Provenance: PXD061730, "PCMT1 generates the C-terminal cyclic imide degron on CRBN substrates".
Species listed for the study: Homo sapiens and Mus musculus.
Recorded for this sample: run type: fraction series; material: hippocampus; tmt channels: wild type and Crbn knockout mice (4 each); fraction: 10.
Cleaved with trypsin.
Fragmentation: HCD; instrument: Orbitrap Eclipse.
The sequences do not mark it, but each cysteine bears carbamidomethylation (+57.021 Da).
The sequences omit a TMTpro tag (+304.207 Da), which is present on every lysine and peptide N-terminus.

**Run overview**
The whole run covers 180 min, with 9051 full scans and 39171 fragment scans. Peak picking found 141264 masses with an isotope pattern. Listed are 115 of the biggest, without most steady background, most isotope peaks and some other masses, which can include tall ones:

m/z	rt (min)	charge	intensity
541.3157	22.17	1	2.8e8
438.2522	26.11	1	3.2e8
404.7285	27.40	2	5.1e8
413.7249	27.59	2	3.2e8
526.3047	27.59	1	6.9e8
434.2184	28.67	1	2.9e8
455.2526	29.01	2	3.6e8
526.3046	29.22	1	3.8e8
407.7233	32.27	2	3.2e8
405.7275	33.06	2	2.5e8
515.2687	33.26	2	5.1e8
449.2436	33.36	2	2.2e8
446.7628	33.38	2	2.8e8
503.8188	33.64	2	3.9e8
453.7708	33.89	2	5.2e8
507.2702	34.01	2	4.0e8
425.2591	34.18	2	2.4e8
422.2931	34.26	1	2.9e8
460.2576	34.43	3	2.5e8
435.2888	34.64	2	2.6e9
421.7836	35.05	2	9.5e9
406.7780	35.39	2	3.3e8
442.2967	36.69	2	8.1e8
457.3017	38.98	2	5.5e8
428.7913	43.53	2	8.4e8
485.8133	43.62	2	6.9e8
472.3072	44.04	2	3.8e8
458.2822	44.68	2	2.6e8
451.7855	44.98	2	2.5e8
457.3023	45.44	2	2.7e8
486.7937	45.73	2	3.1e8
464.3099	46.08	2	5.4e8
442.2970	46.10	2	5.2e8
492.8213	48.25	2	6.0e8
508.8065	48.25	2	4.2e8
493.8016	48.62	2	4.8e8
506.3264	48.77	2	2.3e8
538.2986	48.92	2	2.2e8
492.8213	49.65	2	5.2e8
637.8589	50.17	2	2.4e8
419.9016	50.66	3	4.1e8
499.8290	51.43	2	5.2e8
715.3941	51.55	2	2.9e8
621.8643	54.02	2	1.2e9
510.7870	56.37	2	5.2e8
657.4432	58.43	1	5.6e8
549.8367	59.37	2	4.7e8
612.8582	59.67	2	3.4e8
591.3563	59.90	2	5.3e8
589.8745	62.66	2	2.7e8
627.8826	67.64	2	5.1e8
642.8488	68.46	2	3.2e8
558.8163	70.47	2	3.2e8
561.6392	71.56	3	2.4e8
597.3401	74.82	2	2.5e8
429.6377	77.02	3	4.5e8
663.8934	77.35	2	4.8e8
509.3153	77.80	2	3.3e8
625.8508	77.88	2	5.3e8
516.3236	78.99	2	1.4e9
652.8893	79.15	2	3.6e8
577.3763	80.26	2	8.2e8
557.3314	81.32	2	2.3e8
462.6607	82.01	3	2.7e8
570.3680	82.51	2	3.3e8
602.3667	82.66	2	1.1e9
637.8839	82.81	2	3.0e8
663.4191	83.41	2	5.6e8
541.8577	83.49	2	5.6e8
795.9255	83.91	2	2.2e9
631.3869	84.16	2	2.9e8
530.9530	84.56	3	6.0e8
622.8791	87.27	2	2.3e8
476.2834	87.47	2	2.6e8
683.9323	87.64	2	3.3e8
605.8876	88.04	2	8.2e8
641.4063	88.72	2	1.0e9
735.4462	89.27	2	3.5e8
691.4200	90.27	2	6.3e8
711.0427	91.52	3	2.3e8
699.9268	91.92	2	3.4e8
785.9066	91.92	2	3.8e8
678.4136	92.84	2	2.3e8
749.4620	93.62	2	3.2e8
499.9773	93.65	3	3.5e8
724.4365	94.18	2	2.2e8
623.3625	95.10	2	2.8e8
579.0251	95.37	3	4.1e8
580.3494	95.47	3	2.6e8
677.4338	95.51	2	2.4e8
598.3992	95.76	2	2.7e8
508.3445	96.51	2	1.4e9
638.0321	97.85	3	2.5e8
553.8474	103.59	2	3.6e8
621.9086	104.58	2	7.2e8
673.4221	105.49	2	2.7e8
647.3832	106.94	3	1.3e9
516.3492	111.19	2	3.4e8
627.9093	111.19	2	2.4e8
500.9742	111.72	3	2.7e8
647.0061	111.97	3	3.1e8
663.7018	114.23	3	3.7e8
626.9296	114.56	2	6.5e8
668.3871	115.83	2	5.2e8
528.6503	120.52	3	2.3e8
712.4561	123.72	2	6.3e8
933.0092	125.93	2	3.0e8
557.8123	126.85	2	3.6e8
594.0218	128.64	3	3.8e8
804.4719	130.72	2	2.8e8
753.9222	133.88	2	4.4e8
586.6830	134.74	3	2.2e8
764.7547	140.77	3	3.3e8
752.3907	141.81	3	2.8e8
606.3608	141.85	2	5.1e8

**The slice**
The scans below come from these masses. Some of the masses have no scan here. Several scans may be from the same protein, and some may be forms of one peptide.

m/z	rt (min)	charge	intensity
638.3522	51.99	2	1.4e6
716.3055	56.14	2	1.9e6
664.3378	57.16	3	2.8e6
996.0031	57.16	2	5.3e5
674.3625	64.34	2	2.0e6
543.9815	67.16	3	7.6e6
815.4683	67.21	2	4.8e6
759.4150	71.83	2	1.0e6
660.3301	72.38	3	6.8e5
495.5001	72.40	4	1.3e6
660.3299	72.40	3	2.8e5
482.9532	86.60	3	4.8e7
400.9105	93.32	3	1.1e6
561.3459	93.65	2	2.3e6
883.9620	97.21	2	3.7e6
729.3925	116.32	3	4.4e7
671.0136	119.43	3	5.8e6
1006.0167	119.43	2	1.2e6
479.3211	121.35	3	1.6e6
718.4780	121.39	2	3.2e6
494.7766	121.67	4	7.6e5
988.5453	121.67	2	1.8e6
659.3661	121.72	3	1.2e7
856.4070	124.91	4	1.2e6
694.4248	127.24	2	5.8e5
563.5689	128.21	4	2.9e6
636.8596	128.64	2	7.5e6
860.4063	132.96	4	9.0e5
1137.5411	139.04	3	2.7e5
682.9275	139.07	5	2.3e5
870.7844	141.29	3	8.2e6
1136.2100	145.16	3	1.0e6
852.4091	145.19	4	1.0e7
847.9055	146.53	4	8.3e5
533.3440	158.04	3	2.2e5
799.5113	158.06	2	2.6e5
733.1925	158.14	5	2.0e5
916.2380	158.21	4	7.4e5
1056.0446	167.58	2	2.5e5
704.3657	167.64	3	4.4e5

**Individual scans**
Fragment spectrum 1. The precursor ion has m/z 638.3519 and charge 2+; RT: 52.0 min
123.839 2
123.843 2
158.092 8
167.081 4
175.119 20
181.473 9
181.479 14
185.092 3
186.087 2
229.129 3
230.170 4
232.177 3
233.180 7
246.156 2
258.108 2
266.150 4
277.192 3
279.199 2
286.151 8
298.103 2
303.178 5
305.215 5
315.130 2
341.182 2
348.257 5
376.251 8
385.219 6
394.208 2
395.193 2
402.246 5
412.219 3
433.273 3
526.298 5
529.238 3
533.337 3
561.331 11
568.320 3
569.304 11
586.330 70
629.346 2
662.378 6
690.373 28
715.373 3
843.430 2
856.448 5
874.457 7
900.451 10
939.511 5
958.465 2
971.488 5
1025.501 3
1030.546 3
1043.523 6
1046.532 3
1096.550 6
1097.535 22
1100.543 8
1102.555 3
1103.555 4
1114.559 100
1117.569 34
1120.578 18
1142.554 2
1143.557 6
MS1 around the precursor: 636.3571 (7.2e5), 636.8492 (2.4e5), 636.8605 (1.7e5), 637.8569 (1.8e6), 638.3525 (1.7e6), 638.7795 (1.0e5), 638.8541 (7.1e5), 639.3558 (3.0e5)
Annotation:
158.092  y1-17
167.081  int. PS-18
175.119  y1
185.092  int. PS
186.087  int. GQ
229.129  y2-17
246.156  y2
258.108  int. QE
286.151  y3-17
303.178  y3
305.215  cleaved tag
315.130  int. GQE
341.182  int. PSVG
348.257  a1
376.251  b1
385.219  y4-17
402.246  y4
412.219  int. PSVGA
433.273  b2
533.337  a3
561.331  b3
568.320  y6-18
569.304  y6-17
586.330  y6
629.346  parent-18(2+)
662.378  a4
690.373  b4
715.373  y7
843.430  y8
856.448  b6-18
874.457  b6
900.451  y9
1030.546  b8
Interpretation: AGQEPSVGAR 0.99

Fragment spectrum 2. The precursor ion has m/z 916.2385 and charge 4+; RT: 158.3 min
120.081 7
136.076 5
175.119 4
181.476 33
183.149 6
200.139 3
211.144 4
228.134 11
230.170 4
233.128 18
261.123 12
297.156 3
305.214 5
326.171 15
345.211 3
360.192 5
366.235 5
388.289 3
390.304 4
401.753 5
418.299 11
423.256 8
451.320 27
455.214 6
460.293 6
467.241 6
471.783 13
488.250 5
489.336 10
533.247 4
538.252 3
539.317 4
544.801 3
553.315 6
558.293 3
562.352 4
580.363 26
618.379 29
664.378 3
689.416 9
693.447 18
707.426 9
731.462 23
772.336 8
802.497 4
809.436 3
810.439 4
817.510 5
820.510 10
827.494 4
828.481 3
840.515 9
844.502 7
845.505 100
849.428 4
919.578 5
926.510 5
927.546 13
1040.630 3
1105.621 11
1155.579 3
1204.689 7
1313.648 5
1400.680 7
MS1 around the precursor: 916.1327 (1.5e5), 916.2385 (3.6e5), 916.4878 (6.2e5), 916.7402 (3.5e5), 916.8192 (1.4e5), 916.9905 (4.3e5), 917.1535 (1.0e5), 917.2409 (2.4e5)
Annotation:
120.081  F immonium
136.076  Y immonium
183.149  int. PL-28
200.139  int. LN-28
211.144  int. PL
228.134  int. LN
233.128  int. PY-28
261.123  int. PY
305.214  cleaved tag
326.171  int. PLD
360.192  int. PYV
390.304  a1
418.299  b1
451.320  y1
455.214  int. PLDE
488.250  int. LNPY
489.336  b2
562.352  y2-18
580.363  y2
618.379  b3
693.447  y3
731.462  b4
817.510  a5
827.494  b5-18
828.481  b5-17
840.515  y4
845.505  b5
927.546  y5
1040.630  y6
1105.621  b7
1204.689  b8
Interpretation: IAELNPYVQVSSSSAPLDETTDLSFLEK 0.90

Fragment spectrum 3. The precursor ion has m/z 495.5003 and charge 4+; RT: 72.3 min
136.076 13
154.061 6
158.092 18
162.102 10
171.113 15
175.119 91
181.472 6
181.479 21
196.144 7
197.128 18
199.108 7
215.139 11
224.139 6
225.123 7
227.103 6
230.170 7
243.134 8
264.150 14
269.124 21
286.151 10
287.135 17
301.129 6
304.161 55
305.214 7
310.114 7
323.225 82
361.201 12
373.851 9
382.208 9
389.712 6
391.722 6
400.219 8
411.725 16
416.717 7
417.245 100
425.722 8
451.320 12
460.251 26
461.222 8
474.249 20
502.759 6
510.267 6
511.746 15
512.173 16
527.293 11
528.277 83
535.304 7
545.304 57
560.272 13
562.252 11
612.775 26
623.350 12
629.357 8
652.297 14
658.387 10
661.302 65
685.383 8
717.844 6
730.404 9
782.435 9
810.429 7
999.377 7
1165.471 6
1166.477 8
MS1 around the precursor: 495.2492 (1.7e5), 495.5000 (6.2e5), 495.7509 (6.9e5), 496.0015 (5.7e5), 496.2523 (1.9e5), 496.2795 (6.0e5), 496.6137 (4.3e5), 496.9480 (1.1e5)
Annotation:
136.076  Y immonium
158.092  y1-17
175.119  y1
215.139  int. LE-28
225.123  int. LE-18
243.134  int. LE
264.150  y4-18(2+)
286.151  y2-18
287.135  y2-17
301.129  int. YH
304.161  y2
305.214  cleaved tag
310.114  int. HGD
400.219  y3-17
417.245  y3
474.249  b6(2+)
502.759  b7(2+)
527.293  y4-18
528.277  y4-17
545.304  y4
560.272  b8(2+)
629.357  b4-18
652.297  b10-18(2+)
658.387  y5
661.302  b10(2+)
717.844  b11(2+)
782.435  a5
810.429  b5
Interpretation: PTGSYHGDSDLQLER 0.99

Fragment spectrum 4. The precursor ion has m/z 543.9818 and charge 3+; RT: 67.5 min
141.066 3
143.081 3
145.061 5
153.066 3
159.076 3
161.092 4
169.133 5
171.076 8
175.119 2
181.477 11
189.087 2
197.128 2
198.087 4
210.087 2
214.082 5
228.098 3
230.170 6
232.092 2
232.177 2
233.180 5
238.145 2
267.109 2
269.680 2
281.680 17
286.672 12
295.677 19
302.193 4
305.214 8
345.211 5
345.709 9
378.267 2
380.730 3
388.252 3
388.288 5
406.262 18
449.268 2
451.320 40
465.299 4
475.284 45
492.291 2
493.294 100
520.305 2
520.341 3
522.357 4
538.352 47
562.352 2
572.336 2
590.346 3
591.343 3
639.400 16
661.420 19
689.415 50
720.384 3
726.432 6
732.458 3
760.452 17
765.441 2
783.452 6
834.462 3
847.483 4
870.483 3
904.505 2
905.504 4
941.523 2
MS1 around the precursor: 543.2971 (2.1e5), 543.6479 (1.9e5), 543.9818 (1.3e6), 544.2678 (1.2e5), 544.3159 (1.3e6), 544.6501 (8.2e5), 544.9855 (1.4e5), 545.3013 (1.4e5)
Annotation:
141.066  int. AS-18
145.061  int. SG
159.076  int. AS
161.092  int. ST-28
169.133  int. PV-28
171.076  int. ST-18
189.087  int. ST
197.128  int. PV
214.082  int. SGS-18
232.092  int. SGS
269.680  y2(2+)
305.214  cleaved tag
378.267  a1
406.262  b1
451.320  y1
465.299  a2
475.284  b2-18
493.294  b2
520.341  y2-18
538.352  y2
562.352  a3
572.336  b3-18
590.346  b3
639.400  y3
661.420  a4
689.415  b4
726.432  y4
732.458  a5
760.452  b5
765.441  y5-18
783.452  y5
847.483  b6
870.483  y6
904.505  b7
941.523  y7
Interpretation: TSPVASGSTSK 0.99

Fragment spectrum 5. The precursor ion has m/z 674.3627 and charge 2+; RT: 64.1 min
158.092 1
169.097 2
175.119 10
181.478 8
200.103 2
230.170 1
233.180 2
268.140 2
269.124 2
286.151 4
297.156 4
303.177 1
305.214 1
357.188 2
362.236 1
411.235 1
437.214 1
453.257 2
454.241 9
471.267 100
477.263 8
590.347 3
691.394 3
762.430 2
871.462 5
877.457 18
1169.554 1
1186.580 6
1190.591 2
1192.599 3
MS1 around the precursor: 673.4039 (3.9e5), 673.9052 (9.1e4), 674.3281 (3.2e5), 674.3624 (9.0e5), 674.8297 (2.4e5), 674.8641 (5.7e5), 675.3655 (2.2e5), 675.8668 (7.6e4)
Annotation:
158.092  y1-17
169.097  int. PA
175.119  y1
200.103  int. AQ
286.151  y2-17
297.156  int. PAQ
303.177  y2
305.214  cleaved tag
357.188  y3-17
362.236  b1
453.257  y4-18
454.241  y4-17
471.267  y4
477.263  b2
590.347  b3
691.394  b4
762.430  b5
871.462  y8
877.457  b6
Interpretation: GDLTADPAQR 0.99

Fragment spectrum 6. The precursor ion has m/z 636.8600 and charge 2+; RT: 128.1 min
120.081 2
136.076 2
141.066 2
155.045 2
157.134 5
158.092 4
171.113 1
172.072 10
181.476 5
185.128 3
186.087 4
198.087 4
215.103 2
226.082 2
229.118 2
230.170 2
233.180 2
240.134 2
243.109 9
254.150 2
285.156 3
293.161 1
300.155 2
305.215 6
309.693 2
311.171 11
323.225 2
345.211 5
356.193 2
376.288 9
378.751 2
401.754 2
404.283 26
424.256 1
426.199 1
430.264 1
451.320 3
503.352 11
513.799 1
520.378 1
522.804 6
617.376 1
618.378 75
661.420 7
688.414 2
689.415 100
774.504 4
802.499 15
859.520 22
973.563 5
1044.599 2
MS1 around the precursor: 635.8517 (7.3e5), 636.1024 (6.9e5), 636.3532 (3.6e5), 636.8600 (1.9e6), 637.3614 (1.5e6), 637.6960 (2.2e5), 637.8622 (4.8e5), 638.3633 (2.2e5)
Annotation: none
Interpretation: unassigned

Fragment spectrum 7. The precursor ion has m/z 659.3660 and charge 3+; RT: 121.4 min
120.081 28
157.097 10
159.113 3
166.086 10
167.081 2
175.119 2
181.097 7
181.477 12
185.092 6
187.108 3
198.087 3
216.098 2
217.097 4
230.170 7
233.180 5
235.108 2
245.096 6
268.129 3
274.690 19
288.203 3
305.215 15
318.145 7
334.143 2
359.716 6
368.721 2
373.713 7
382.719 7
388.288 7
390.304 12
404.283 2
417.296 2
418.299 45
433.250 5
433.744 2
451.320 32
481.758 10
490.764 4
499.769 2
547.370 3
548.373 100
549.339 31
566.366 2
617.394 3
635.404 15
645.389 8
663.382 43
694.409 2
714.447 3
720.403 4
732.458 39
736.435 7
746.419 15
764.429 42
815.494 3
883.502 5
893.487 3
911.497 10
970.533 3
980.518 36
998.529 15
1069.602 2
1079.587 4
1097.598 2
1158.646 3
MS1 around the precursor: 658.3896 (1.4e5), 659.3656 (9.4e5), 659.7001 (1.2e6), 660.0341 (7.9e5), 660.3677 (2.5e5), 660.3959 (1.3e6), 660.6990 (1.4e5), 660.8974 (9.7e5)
Annotation:
120.081  F immonium
157.097  int. PS-28
159.113  int. SV-28
167.081  int. PS-18
185.092  int. PS
187.108  int. SV
198.087  int. NT-18
216.098  int. NT
217.097  int. FS-18
235.108  int. FS
245.096  int. M[Oxidation]P
274.690  y2(2+)
305.215  cleaved tag
334.143  int. SVM[Oxidation]
390.304  a1
418.299  b1
451.320  y1
548.373  y2
549.339  b2
617.394  y3-18
635.404  y3
663.382  b3
714.447  y4-18
732.458  y4
736.435  a4
746.419  b4-18
764.429  b4
815.494  y5-64
883.502  a5
893.487  b5-18
911.497  b5
970.533  a6
980.518  b6-18
998.529  b6
1069.602  a7
1079.587  b7-18
1097.598  b7
Interpretation: IMNTFSVM[Oxidation]PSPK 0.99

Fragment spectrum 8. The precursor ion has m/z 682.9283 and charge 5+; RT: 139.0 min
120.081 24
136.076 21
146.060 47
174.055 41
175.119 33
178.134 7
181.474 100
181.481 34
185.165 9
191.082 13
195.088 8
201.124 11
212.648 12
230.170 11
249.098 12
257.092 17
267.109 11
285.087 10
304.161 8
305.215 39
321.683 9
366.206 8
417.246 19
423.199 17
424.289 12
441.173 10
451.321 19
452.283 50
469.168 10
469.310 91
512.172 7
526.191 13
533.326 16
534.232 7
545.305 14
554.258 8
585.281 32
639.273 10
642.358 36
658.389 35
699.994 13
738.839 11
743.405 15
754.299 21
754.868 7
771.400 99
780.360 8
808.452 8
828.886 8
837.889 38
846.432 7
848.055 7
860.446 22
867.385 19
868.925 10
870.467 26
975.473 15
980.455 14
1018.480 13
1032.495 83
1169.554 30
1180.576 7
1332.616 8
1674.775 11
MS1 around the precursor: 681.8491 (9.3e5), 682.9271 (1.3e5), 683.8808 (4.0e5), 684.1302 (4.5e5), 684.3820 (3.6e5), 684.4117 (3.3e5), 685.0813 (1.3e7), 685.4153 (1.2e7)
Compared with scan 3, this peptide measures about 1431.63 Da heavier. Recurring here: scan 3's y1, y2, y3, y4 and y5.
Annotation:
120.081  F immonium
136.076  Y immonium
175.119  y1
195.088  int. HG
201.124  int. IS
249.098  int. EH-18
267.109  int. EH
304.161  y2
305.215  cleaved tag
417.246  y3
423.199  int. HGID
424.289  a1
452.283  b1
469.168  int. SDEH
545.305  y4
585.281  y10(2+)
642.358  b2
658.389  y5
738.839  y13(2+)
743.405  a3
754.868  b10(2+)
771.400  b3
780.360  y14-18(2+)
828.886  y15-18(2+)
837.889  y15(2+)
860.446  y7
868.925  b12(2+)
870.467  b4
975.473  y8
980.455  y18(2+)
1032.495  y9
1169.554  y10
1332.616  y11
1674.775  y15
Interpretation: FW[Trp->Kynurenin]EVISDEHGIDPTGSYHGDSDLQLER 0.90

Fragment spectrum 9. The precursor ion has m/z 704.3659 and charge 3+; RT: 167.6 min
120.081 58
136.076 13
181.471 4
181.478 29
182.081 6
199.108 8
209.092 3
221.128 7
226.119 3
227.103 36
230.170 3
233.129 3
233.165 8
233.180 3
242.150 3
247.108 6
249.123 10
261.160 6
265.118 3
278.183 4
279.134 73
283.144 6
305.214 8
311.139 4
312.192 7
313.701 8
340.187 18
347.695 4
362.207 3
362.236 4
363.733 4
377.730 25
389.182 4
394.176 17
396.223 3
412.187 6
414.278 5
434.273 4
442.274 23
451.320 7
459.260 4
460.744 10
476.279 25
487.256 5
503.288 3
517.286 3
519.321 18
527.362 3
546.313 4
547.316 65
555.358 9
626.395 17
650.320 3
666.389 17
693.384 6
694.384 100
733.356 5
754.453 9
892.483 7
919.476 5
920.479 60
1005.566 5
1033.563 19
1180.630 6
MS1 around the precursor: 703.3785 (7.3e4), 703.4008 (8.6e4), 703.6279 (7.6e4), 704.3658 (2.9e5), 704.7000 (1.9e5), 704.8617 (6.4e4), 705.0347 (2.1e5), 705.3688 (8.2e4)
Annotation:
120.081  F immonium
136.076  Y immonium
182.081  y1
199.108  int. PE-28
209.092  int. PE-18
221.128  int. TF-28
226.119  int. QP
227.103  int. PE
233.165  int. IF-28
242.150  int. LQ
247.108  int. YT-18
249.123  int. TF
261.160  int. IF
265.118  int. YT
279.134  y2
283.144  int. FY-28
305.214  cleaved tag
311.139  int. FY
340.187  int. PEI
362.207  int. TFL
362.236  b1
389.182  y3-18
394.176  int. FYT-18
412.187  int. FYT
476.279  b2
487.256  int. FPEI
519.321  a3
547.316  b3
650.320  y5-17
666.389  a4
694.384  b4
892.483  a6
920.479  b6
1005.566  a7
1033.563  b7
1180.630  b8
Interpretation: GNAFPEIFYTFLQPY 0.99

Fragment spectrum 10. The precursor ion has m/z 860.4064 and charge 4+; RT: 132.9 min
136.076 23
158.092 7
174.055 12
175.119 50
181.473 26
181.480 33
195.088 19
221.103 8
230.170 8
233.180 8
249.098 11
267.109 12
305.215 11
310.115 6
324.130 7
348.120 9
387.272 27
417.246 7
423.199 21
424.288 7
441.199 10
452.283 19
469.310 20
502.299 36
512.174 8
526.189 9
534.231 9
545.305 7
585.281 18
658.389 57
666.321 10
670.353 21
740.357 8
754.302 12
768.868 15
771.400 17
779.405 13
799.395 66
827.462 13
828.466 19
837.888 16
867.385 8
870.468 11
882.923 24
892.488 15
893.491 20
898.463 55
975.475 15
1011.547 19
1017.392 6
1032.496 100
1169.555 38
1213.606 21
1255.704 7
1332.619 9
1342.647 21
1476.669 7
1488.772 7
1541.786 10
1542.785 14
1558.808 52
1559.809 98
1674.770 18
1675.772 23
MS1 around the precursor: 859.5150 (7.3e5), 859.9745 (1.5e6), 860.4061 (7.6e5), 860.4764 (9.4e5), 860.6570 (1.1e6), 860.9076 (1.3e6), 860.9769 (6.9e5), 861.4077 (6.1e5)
Against scan 8, this peptide measures about 27.99 Da heavier. The peaks in common include scan 8's y5, y8, y9, y10, y10(2+), y11, y15 and y15(2+). Moved by the same mass, divided by the ion's charge: that scan's b2 to 670.353, b3 to 799.395, b4 to 898.463, b10(2+) to 768.868, b12(2+) to 882.923.
Annotation:
136.076  Y immonium
158.092  y1-17
175.119  y1
195.088  int. HG
249.098  int. EH-18
267.109  int. EH
305.215  cleaved tag
310.115  int. HGD
324.130  int. EHG
348.120  int. W[Dioxidation]E
417.246  y3
423.199  int. HGID
424.288  a1
452.283  b1
545.305  y4
585.281  y10(2+)
658.389  y5
670.353  b2
740.357  b9(2+)
768.868  b10(2+)
771.400  a3
799.395  b3
837.888  y15(2+)
870.468  a4
882.923  b12(2+)
898.463  b4
975.475  y8
1011.547  b5
1032.496  y9
1169.555  y10
1213.606  b7
1332.619  y11
1342.647  b8
1476.669  y13
1674.770  y15
1675.772  y15+i
Interpretation: FW[Dioxidation]EVISDEHGIDPTGSYHGDSDLQLER 0.90

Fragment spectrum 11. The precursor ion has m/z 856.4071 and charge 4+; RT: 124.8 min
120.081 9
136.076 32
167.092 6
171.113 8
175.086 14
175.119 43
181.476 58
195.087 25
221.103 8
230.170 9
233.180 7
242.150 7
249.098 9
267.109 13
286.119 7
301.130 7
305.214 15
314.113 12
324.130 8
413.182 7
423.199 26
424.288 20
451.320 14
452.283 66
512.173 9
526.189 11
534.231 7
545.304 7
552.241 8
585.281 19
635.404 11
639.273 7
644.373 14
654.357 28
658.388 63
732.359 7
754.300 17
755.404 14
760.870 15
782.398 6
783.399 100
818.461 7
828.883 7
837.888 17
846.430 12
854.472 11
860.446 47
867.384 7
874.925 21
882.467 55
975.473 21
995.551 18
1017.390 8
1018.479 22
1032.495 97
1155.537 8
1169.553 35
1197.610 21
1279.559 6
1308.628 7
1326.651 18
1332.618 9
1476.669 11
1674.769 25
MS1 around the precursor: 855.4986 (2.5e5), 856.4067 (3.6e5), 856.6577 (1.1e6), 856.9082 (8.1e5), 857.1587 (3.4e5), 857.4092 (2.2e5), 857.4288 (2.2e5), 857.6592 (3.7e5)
Against scan 8, this peptide measures about 11.99 Da heavier. Shared peaks include scan 8's y7, y8, y9, y10, y10(2+), y11, y15 and y15(2+). Moved by the same mass, divided by the ion's charge: scan 8's b2 to 654.357, b3 to 783.399, b4 to 882.467, b10(2+) to 760.870, b12(2+) to 874.925.
Annotation:
120.081  F immonium
136.076  Y immonium
167.092  int. HG-28
171.113  int. GI
175.119  y1
195.087  int. HG
242.150  int. LQ
249.098  int. EH-18
267.109  int. EH
301.130  int. YH
305.214  cleaved tag
324.130  int. EHG
423.199  int. HGID
424.288  a1
452.283  b1
545.304  y4
585.281  y10(2+)
654.357  b2
658.388  y5
732.359  b9(2+)
755.404  a3
760.870  b10(2+)
783.399  b3
828.883  y15-18(2+)
837.888  y15(2+)
854.472  a4
860.446  y7
874.925  b12(2+)
882.467  b4
975.473  y8
995.551  b5
1032.495  y9
1169.553  y10
1197.610  b7
1326.651  b8
1332.618  y11
1476.669  y13
1674.769  y15
Interpretation: FW[Oxidation]EVISDEHGIDPTGSYHGDSDLQLER 0.90

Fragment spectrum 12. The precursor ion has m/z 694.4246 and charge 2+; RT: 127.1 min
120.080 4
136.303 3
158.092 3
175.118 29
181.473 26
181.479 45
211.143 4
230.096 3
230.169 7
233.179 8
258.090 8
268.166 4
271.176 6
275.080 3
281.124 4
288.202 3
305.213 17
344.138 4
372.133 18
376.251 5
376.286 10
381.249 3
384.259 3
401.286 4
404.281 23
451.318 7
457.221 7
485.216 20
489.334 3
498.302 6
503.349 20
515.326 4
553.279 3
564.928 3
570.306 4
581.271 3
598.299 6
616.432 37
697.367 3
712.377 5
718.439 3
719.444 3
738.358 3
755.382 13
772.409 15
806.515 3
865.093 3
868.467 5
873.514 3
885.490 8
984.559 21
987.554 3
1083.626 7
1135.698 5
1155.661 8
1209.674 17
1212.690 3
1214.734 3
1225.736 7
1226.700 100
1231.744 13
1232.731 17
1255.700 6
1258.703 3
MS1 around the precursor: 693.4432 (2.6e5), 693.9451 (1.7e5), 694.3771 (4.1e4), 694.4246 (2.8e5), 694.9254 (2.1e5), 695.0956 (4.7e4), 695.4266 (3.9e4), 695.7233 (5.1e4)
Annotation:
158.092  y1-17
175.118  y1
271.176  y2-17
288.202  y2
305.213  cleaved tag
372.133  int. PCN
376.286  a1
384.259  y3-17
401.286  y3
404.281  b1
485.216  int. LPCN
498.302  y4-17
503.349  b2
515.326  y4
598.299  int. PCNLL
616.432  b3
755.382  y6-17
772.409  y6
868.467  y7-17
873.514  b5
885.490  y7
984.559  y8
987.554  b6
1083.626  b7-17
Interpretation: VVLPCNLLR 0.99

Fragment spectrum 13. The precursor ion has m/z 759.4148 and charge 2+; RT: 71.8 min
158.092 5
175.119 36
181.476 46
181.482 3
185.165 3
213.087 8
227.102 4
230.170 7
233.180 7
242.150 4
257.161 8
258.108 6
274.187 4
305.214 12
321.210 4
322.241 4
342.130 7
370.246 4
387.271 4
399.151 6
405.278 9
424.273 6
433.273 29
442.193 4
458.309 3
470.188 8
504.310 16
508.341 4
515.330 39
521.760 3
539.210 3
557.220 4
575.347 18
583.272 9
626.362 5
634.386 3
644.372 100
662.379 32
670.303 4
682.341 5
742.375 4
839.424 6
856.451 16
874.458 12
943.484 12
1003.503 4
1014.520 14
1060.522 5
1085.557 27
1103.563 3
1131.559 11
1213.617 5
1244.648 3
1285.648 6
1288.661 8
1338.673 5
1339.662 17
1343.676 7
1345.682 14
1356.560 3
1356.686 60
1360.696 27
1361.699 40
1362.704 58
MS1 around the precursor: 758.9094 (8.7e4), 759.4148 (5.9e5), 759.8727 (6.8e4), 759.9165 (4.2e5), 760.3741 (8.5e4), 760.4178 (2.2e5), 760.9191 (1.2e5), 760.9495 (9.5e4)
Annotation:
158.092  y1-17
175.119  y1
213.087  int. PD
242.150  int. GAL
257.161  y2-17
258.108  int. EGA
274.187  y2
305.214  cleaved tag
342.130  int. PDE
370.246  y3-17
387.271  y3
399.151  int. PDEG
405.278  a1
433.273  b1
458.309  y4
470.188  int. PDEGA
504.310  b2
515.330  y5
575.347  b3
583.272  int. PDEGAL
626.362  y6-18
634.386  a4
644.372  y6
662.379  b4
742.375  y7-17
839.424  y8-17
856.451  y8
874.458  b6
943.484  y9
1003.503  b7
1014.520  y10
1060.522  b8
1085.557  y11
1103.563  a9
1131.559  b9
1244.648  b10
Interpretation: QAASPDEGALVR 0.99

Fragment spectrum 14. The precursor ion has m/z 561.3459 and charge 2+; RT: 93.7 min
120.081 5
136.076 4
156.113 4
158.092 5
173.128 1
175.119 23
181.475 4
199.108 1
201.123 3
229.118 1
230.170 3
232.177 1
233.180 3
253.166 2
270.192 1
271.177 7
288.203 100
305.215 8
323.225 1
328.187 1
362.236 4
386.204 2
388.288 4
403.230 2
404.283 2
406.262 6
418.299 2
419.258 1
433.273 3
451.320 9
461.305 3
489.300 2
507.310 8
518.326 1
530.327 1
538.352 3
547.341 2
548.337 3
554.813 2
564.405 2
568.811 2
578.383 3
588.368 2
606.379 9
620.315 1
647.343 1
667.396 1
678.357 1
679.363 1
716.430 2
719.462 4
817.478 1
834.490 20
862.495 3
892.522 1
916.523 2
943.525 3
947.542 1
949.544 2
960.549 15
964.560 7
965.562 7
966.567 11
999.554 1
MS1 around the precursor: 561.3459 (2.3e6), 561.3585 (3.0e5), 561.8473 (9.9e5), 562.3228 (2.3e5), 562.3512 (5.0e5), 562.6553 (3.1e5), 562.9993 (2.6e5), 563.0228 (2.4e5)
Annotation:
158.092  y1-17
173.128  int. TV-28
175.119  y1
201.123  int. TV
229.118  int. LD
270.192  y2-18
271.177  y2-17
288.203  y2
305.215  cleaved tag
328.187  int. VLD
386.204  y3-17
403.230  y3
406.262  b1
489.300  b2-18
507.310  b2
578.383  a3
588.368  b3-18
606.379  b3
716.430  y6
719.462  b4
834.490  b5
Interpretation: TTVLDLR 0.99

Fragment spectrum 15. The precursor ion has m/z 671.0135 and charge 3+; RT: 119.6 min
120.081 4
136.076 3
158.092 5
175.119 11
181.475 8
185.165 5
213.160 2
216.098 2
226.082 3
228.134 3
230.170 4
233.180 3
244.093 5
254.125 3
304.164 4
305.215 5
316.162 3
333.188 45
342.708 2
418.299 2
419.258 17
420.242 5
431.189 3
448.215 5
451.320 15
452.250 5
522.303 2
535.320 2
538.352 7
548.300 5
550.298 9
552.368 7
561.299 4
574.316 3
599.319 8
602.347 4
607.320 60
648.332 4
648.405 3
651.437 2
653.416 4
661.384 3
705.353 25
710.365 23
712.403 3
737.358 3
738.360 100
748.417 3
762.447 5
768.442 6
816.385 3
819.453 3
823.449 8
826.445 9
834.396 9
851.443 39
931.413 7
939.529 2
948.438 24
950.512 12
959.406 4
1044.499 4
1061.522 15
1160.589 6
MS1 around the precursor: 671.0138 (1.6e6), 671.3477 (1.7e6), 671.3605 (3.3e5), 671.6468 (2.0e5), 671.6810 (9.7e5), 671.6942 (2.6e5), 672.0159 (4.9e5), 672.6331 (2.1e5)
Annotation:
158.092  y1-17
175.119  y1
185.165  int. IV-28
213.160  int. IV
216.098  y4-17(2+)
226.082  int. NE-18
228.134  int. IN
244.093  int. NE
305.215  cleaved tag
316.162  y3-17
333.188  y3
419.258  b1
431.189  y4-17
448.215  y4
522.303  a2
550.298  b2
561.299  y5
607.320  b3
648.332  y6
705.353  y7
710.365  a4
738.360  b4
816.385  y8-18
823.449  a5
834.396  y8
851.443  b5
931.413  y9-17
948.438  y9
950.512  b6
1044.499  y10-17
1061.522  y10
1160.589  y11
Interpretation: NMGMIVINEGSLDGTR 0.99

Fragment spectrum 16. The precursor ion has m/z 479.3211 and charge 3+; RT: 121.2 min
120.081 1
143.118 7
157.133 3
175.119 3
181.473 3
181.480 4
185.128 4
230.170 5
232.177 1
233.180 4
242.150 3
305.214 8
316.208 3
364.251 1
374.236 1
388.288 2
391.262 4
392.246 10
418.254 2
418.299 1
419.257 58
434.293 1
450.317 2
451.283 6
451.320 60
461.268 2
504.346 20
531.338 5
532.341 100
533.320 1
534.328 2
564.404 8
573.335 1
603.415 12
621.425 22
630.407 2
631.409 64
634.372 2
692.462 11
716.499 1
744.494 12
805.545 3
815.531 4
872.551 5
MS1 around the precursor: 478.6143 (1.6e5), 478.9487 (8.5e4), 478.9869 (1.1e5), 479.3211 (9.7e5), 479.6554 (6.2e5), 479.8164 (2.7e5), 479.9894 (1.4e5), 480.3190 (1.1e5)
Annotation:
157.133  int. LA-28
185.128  int. LA
242.150  int. LAG
305.214  cleaved tag
391.262  a1
419.257  b1
434.293  y1-17
451.320  y1
504.346  a2
532.341  b2
564.404  y2
603.415  a3
621.425  y3
631.409  b3
692.462  y4
716.499  a4
744.494  b4
805.545  y5
815.531  b5
872.551  b6
Interpretation: NLVLAGIK 0.99

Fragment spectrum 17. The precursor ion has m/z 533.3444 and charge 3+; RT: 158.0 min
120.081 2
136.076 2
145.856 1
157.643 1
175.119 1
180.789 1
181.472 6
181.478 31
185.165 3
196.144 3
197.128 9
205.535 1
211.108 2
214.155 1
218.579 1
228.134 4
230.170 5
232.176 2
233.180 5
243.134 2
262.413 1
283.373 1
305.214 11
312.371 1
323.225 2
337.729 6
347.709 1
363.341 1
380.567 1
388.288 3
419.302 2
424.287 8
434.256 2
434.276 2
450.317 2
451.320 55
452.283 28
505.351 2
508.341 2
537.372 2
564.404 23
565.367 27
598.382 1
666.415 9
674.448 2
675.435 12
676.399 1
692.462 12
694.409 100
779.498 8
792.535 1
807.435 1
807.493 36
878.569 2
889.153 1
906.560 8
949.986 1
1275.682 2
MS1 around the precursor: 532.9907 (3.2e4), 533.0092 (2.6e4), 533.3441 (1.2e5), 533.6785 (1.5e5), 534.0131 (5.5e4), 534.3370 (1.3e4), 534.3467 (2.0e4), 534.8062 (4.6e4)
Annotation:
120.081  F immonium
228.134  int. VQ
243.134  int. LE
305.214  cleaved tag
424.287  a1
451.320  y1
452.283  b1
537.372  a2
564.404  y2
565.367  b2
666.415  a3
674.448  y3-18
675.435  y3-17
676.399  b3-18
692.462  y3
694.409  b3
779.498  a4
807.493  b4
878.569  a5
906.560  b5
Interpretation: FLELVQLK 0.99

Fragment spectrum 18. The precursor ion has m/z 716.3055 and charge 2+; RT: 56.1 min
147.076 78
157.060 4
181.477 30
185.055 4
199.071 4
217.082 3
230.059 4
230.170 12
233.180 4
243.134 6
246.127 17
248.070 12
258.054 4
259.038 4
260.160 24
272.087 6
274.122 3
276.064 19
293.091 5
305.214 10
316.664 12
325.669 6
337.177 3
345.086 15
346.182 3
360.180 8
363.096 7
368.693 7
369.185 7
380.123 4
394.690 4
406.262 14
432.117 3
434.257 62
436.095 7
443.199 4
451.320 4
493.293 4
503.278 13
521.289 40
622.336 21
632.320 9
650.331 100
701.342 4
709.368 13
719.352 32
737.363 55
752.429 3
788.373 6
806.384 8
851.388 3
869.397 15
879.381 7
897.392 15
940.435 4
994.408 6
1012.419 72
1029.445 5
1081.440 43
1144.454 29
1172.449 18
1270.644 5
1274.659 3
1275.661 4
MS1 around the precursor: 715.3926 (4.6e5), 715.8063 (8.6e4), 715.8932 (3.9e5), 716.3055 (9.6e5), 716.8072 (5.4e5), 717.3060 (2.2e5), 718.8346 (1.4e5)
Annotation:
147.076  y1
199.071  int. SE-18
217.082  int. SE
230.059  int. SC-18
243.134  y2-17
246.127  int. CL-28
248.070  int. SC
260.160  y2
274.122  int. CL
276.064  int. CD
305.214  cleaved tag
345.086  int. SCD-18
363.096  int. SCD
406.262  a1
434.257  b1
436.095  int. CDC
493.293  a2
503.278  b2-18
521.289  b2
622.336  a3
632.320  b3-18
650.331  b3
709.368  a4
719.352  b4-18
737.363  b4
869.397  a5
879.381  b5-18
897.392  b5
994.408  b6-18
1012.419  b6
1144.454  a7
1172.449  b7
Interpretation: ESESCDCLQ 0.99

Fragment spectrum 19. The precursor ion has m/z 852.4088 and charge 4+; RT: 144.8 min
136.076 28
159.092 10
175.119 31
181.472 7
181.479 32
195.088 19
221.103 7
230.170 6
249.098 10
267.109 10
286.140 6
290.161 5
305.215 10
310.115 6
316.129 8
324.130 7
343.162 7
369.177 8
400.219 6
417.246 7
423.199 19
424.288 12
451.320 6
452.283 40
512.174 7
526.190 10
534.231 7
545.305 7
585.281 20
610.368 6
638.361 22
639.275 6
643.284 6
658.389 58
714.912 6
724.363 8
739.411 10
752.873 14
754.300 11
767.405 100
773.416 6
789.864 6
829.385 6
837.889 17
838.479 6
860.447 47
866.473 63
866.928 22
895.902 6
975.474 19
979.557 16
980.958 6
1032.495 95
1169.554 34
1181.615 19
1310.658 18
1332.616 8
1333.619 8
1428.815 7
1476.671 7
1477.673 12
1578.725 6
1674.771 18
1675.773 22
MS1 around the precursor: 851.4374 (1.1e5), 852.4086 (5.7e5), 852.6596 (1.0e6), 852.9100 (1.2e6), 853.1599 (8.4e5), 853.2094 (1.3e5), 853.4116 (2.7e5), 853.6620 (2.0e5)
Against scan 8, the neutral mass is about 4.00 Da lighter. Shared peaks include scan 8's y7, y8, y9, y10, y10(2+), y11, y15 and y15(2+). Moved by the same mass, divided by the ion's charge: that scan's b2 to 638.361, b3 to 767.405, b4 to 866.473, b10(2+) to 752.873, b12(2+) to 866.928.
Annotation:
136.076  Y immonium
159.092  W immonium
175.119  y1
195.088  int. HG
249.098  int. EH-18
267.109  int. EH
286.140  int. GID
305.215  cleaved tag
310.115  int. HGD
316.129  int. WE
324.130  int. EHG
343.162  int. PTGS
400.219  y3-17
417.246  y3
423.199  int. HGID
424.288  a1
452.283  b1
545.305  y4
585.281  y10(2+)
610.368  a2
638.361  b2
643.284  int. PTGSYH
658.389  y5
724.363  b9(2+)
739.411  a3
752.873  b10(2+)
767.405  b3
773.416  y6
837.889  y15(2+)
838.479  a4
860.447  y7
866.473  b4
866.928  b12(2+)
975.474  y8
979.557  b5
1032.495  y9
1169.554  y10
1181.615  b7
1310.658  b8
1332.616  y11
1333.619  y11+i
1476.671  y13
1477.673  y13+i
1674.771  y15
1675.773  y15+i
Interpretation: FWEVISDEHGIDPTGSYHGDSDLQLER 0.99

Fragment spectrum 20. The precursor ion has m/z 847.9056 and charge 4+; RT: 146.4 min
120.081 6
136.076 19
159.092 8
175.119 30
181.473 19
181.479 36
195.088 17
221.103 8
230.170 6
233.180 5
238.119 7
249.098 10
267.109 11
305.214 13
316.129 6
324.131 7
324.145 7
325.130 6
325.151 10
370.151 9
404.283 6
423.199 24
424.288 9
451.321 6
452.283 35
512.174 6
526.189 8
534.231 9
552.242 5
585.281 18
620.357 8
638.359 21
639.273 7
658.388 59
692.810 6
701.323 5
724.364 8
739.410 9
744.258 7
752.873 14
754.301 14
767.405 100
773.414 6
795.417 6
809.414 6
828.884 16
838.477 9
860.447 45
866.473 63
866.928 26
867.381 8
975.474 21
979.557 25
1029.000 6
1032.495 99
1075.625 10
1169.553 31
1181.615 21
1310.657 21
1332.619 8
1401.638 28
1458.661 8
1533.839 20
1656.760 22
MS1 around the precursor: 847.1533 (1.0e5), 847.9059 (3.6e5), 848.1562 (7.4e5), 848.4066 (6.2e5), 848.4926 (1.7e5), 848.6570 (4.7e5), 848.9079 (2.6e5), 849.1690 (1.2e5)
Compared with scan 19, the neutral mass is about 18.01 Da lighter. The peaks in common include that scan's y5, y6, y7, y8, y9, y10, y10(2+) and y11. Moved by the same mass, divided by the ion's charge: that scan's y13 to 1458.661, y15 to 1656.760, y15(2+) to 828.884.
Annotation:
120.081  F immonium
136.076  Y immonium
159.092  W immonium
175.119  y1
195.088  int. HG
249.098  int. EH-18
267.109  int. EH
305.214  cleaved tag
316.129  int. WE
324.131  int. EHG
325.151  int. PTGS[Dehydrated]
370.151  int. S[Dehydrated]YH
423.199  int. HGID
424.288  a1
452.283  b1
585.281  y10(2+)
620.357  b2-18
638.359  b2
658.388  y5
692.810  y12-17(2+)
701.323  y12(2+)
724.364  b9(2+)
739.410  a3
752.873  b10(2+)
767.405  b3
773.414  y6
809.414  b11(2+)
828.884  y15(2+)
838.477  a4
860.447  y7
866.473  b4
866.928  b12(2+)
975.474  y8
979.557  b5
1029.000  b16(2+)
1032.495  y9
1169.553  y10
1181.615  b7
1310.657  b8
1332.619  y11
1401.638  y12
1458.661  y13
1656.760  y15
Interpretation: FWEVISDEHGIDPTGS[Dehydrated]YHGDSDLQLER 0.90

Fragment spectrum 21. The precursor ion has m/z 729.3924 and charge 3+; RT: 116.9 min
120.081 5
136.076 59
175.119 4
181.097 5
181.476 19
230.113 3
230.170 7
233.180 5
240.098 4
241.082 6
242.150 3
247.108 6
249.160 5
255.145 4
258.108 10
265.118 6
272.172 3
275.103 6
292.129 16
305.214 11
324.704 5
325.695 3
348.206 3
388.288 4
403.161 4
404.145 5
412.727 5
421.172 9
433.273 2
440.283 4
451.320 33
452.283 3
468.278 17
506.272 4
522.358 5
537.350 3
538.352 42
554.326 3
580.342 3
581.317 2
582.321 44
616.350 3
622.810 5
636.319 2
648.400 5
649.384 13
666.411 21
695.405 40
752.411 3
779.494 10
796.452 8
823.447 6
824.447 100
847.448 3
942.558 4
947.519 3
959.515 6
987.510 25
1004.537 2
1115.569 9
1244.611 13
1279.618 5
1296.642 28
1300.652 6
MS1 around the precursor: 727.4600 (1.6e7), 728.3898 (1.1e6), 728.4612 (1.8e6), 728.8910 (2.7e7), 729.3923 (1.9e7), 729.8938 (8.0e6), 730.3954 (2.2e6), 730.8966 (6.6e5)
Annotation:
136.076  Y immonium
230.113  int. QE-28
240.098  int. QE-18
242.150  int. LQ
258.108  int. QE
292.129  int. YQ
305.214  cleaved tag
324.704  y3-18(2+)
403.161  int. EYQ-18
421.172  int. EYQ
440.283  a1
451.320  y1
468.278  b1
538.352  y2
554.326  a2
582.321  b2
648.400  y3-18
649.384  y3-17
666.411  y3
695.405  b3
779.494  y4
796.452  a4
824.447  b4
942.558  y5
959.515  a5
987.510  b5
1115.569  b6
1244.611  b7
Interpretation: YNIEYQEYLQSK 0.99

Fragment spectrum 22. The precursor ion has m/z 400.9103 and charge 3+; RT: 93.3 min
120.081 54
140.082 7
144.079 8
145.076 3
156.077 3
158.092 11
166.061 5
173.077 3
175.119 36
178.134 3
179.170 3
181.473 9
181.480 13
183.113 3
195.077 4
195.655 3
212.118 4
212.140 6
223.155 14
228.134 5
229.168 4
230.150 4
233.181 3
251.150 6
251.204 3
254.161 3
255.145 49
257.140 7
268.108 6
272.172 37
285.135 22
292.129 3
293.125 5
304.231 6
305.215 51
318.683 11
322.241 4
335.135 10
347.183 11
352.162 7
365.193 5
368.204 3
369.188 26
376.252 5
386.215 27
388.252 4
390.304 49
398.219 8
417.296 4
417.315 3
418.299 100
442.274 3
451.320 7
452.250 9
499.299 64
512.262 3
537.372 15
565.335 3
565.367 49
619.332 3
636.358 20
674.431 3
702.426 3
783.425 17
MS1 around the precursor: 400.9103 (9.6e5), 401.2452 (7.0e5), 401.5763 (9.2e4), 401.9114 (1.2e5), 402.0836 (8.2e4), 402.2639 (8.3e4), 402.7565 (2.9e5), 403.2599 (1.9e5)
Annotation:
120.081  F immonium
158.092  y1-17
175.119  y1
223.155  int. HI-28
228.134  int. IN
251.150  int. HI
254.161  y2-18
255.145  y2-17
257.140  int. FH-28
272.172  y2
285.135  int. FH
305.215  cleaved tag
318.683  y5(2+)
365.193  int. HIN
368.204  y3-18
369.188  y3-17
386.215  y3
390.304  a1
398.219  int. FHI
418.299  b1
499.299  y4
512.262  int. FHIN
537.372  a2
565.367  b2
619.332  y5-17
636.358  y5
674.431  a3
702.426  b3
783.425  y6
Interpretation: IFHINPR 0.99

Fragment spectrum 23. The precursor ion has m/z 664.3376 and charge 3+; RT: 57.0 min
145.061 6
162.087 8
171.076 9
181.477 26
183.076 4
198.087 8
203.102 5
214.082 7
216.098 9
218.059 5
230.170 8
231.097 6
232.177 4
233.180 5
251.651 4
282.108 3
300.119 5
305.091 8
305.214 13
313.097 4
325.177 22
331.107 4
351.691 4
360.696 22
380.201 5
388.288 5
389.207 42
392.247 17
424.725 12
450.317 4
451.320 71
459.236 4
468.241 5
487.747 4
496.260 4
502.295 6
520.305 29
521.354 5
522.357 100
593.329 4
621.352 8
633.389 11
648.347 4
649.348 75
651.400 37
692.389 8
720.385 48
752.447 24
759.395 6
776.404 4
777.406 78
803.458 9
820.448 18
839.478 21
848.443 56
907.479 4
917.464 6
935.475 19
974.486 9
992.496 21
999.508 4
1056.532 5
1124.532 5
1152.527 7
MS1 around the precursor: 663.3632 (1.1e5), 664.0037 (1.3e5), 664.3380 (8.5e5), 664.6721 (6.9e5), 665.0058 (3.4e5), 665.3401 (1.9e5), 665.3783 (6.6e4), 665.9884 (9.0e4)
Annotation:
145.061  int. SG
198.087  int. GAS-18
203.102  int. TE-28
216.098  int. GAS
218.059  int. GC
231.097  int. TE
305.091  int. SGC
305.214  cleaved tag
392.247  b1
451.320  y1
502.295  b2-18
520.305  b2
522.357  y2
621.352  a3
633.389  y3-18
649.348  b3
651.400  y3
692.389  a4
720.385  b4
752.447  y4
759.395  b5-18
777.406  b5
820.448  a6
839.478  y5
848.443  b6
907.479  a7
917.464  b7-18
935.475  b7
974.486  b8-18
992.496  b8
999.508  y6
1056.532  y7
1124.532  a9
1152.527  b9
Interpretation: SQEAGASGCSTEAK 0.99

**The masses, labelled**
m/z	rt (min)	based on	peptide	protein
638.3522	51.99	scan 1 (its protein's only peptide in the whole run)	AGQEPSVGAR	Flywch1 (rests on one peptide)
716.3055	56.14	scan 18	ESESCDCLQ	Tubb2b (or a close relative)
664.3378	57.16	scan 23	SQEAGASGCSTEAK	Cep170
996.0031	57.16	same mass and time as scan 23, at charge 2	SQEAGASGCSTEAK	Cep170
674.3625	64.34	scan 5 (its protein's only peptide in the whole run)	GDLTADPAQR	Camlg (rests on one peptide)
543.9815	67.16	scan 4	TSPVASGSTSK	Cep170
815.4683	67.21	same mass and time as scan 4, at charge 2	TSPVASGSTSK	Cep170
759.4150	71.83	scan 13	QAASPDEGALVR	Atp8a1
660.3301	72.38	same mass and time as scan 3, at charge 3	PTGSYHGDSDLQLER	Tubb2b (or a close relative)
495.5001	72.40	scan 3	PTGSYHGDSDLQLER	Tubb2b (or a close relative)
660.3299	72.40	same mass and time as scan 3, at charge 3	PTGSYHGDSDLQLER	Tubb2b (or a close relative)
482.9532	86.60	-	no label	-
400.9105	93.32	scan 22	IFHINPR	Polr2a
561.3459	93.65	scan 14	TTVLDLR	Stambpl1 (or a close relative)
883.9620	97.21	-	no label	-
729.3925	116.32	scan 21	YNIEYQEYLQSK	Stambpl1
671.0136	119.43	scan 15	NMGMIVINEGSLDGTR	Atp8a1
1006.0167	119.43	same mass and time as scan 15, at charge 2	NMGMIVINEGSLDGTR	Atp8a1
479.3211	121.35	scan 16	NLVLAGIK	Uba6
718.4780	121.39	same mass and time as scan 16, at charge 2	NLVLAGIK	Uba6
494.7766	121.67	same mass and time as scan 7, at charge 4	IMNTFSVM[Oxidation]PSPK	Tubb2b (or a close relative)
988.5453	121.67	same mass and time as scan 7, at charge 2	IMNTFSVM[Oxidation]PSPK	Tubb2b (or a close relative)
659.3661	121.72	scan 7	IMNTFSVM[Oxidation]PSPK	Tubb2b (or a close relative)
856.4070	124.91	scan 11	FW[Oxidation]EVISDEHGIDPTGSYHGDSDLQLER	Tubb2b (or a close relative)
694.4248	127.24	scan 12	VVLPCNLLR	Polr2a
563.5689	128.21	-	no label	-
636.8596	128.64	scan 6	no label	-
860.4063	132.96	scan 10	FW[Dioxidation]EVISDEHGIDPTGSYHGDSDLQLER	Tubb2b (or a close relative)
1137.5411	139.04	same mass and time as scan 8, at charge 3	FW[Trp->Kynurenin]EVISDEHGIDPTGSYHGDSDLQLER	Tubb2b (or a close relative)
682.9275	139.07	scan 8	FW[Trp->Kynurenin]EVISDEHGIDPTGSYHGDSDLQLER	Tubb2b (or a close relative)
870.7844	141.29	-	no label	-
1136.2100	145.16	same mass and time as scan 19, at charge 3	FWEVISDEHGIDPTGSYHGDSDLQLER	Tubb2b (or a close relative)
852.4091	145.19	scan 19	FWEVISDEHGIDPTGSYHGDSDLQLER	Tubb2b (or a close relative)
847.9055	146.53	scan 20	FWEVISDEHGIDPTGS[Dehydrated]YHGDSDLQLER	Tubb2b (or a close relative)
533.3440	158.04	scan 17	FLELVQLK	Pik3r4
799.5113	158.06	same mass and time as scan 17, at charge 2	FLELVQLK	Pik3r4
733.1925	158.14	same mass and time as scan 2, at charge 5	IAELNPYVQVSSSSAPLDETTDLSFLEK	Uba6
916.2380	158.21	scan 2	IAELNPYVQVSSSSAPLDETTDLSFLEK	Uba6
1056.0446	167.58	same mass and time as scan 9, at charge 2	GNAFPEIFYTFLQPY	Pik3r4
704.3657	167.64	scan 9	GNAFPEIFYTFLQPY	Pik3r4

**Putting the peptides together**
- Scans 2 and 16: 2 peptides of Ubiquitin-like modifier-activating enzyme 6 (Uba6, Q8C7R4). These scans cover residues 79-86 and 126-153 of its 1053 residues.
- Scans 3, 7, 8, 10, 11, 18, 19 and 20: 4 peptides of Tubulin beta-2B chain (Tubb2b, Q9CWF2). These scans cover residues 20-46, 123-131 and 163-174 of its 445 residues. Each could also come from a close relative.
- Scans 4 and 23: 2 peptides of Centrosomal protein of 170 kDa (Cep170, Q6A065). These scans cover residues 203-216 and 1068-1078 of its 1588 residues.
- Scans 9 and 17: 2 peptides of Phosphoinositide 3-kinase regulatory subunit 4 (Pik3r4, Q8VD65). These scans cover residues 313-327 and 496-503 of its 1358 residues.
- Scans 12 and 22: 2 peptides of DNA-directed RNA polymerase II subunit RPB1 (Polr2a, P08775). These scans cover residues 977-985 and 993-999 of its 1970 residues.
- Scans 13 and 15: 2 peptides of Phospholipid-transporting ATPase IA (Atp8a1, P70704). These scans cover residues 502-513 and 705-720 of its 1164 residues.
- Scans 14 and 21: 2 peptides of AMSH-like protease (Stambpl1, Q76N33). These scans cover residues 129-140 and 430-436 of its 436 residues. 1 of the peptides could also come from a close relative.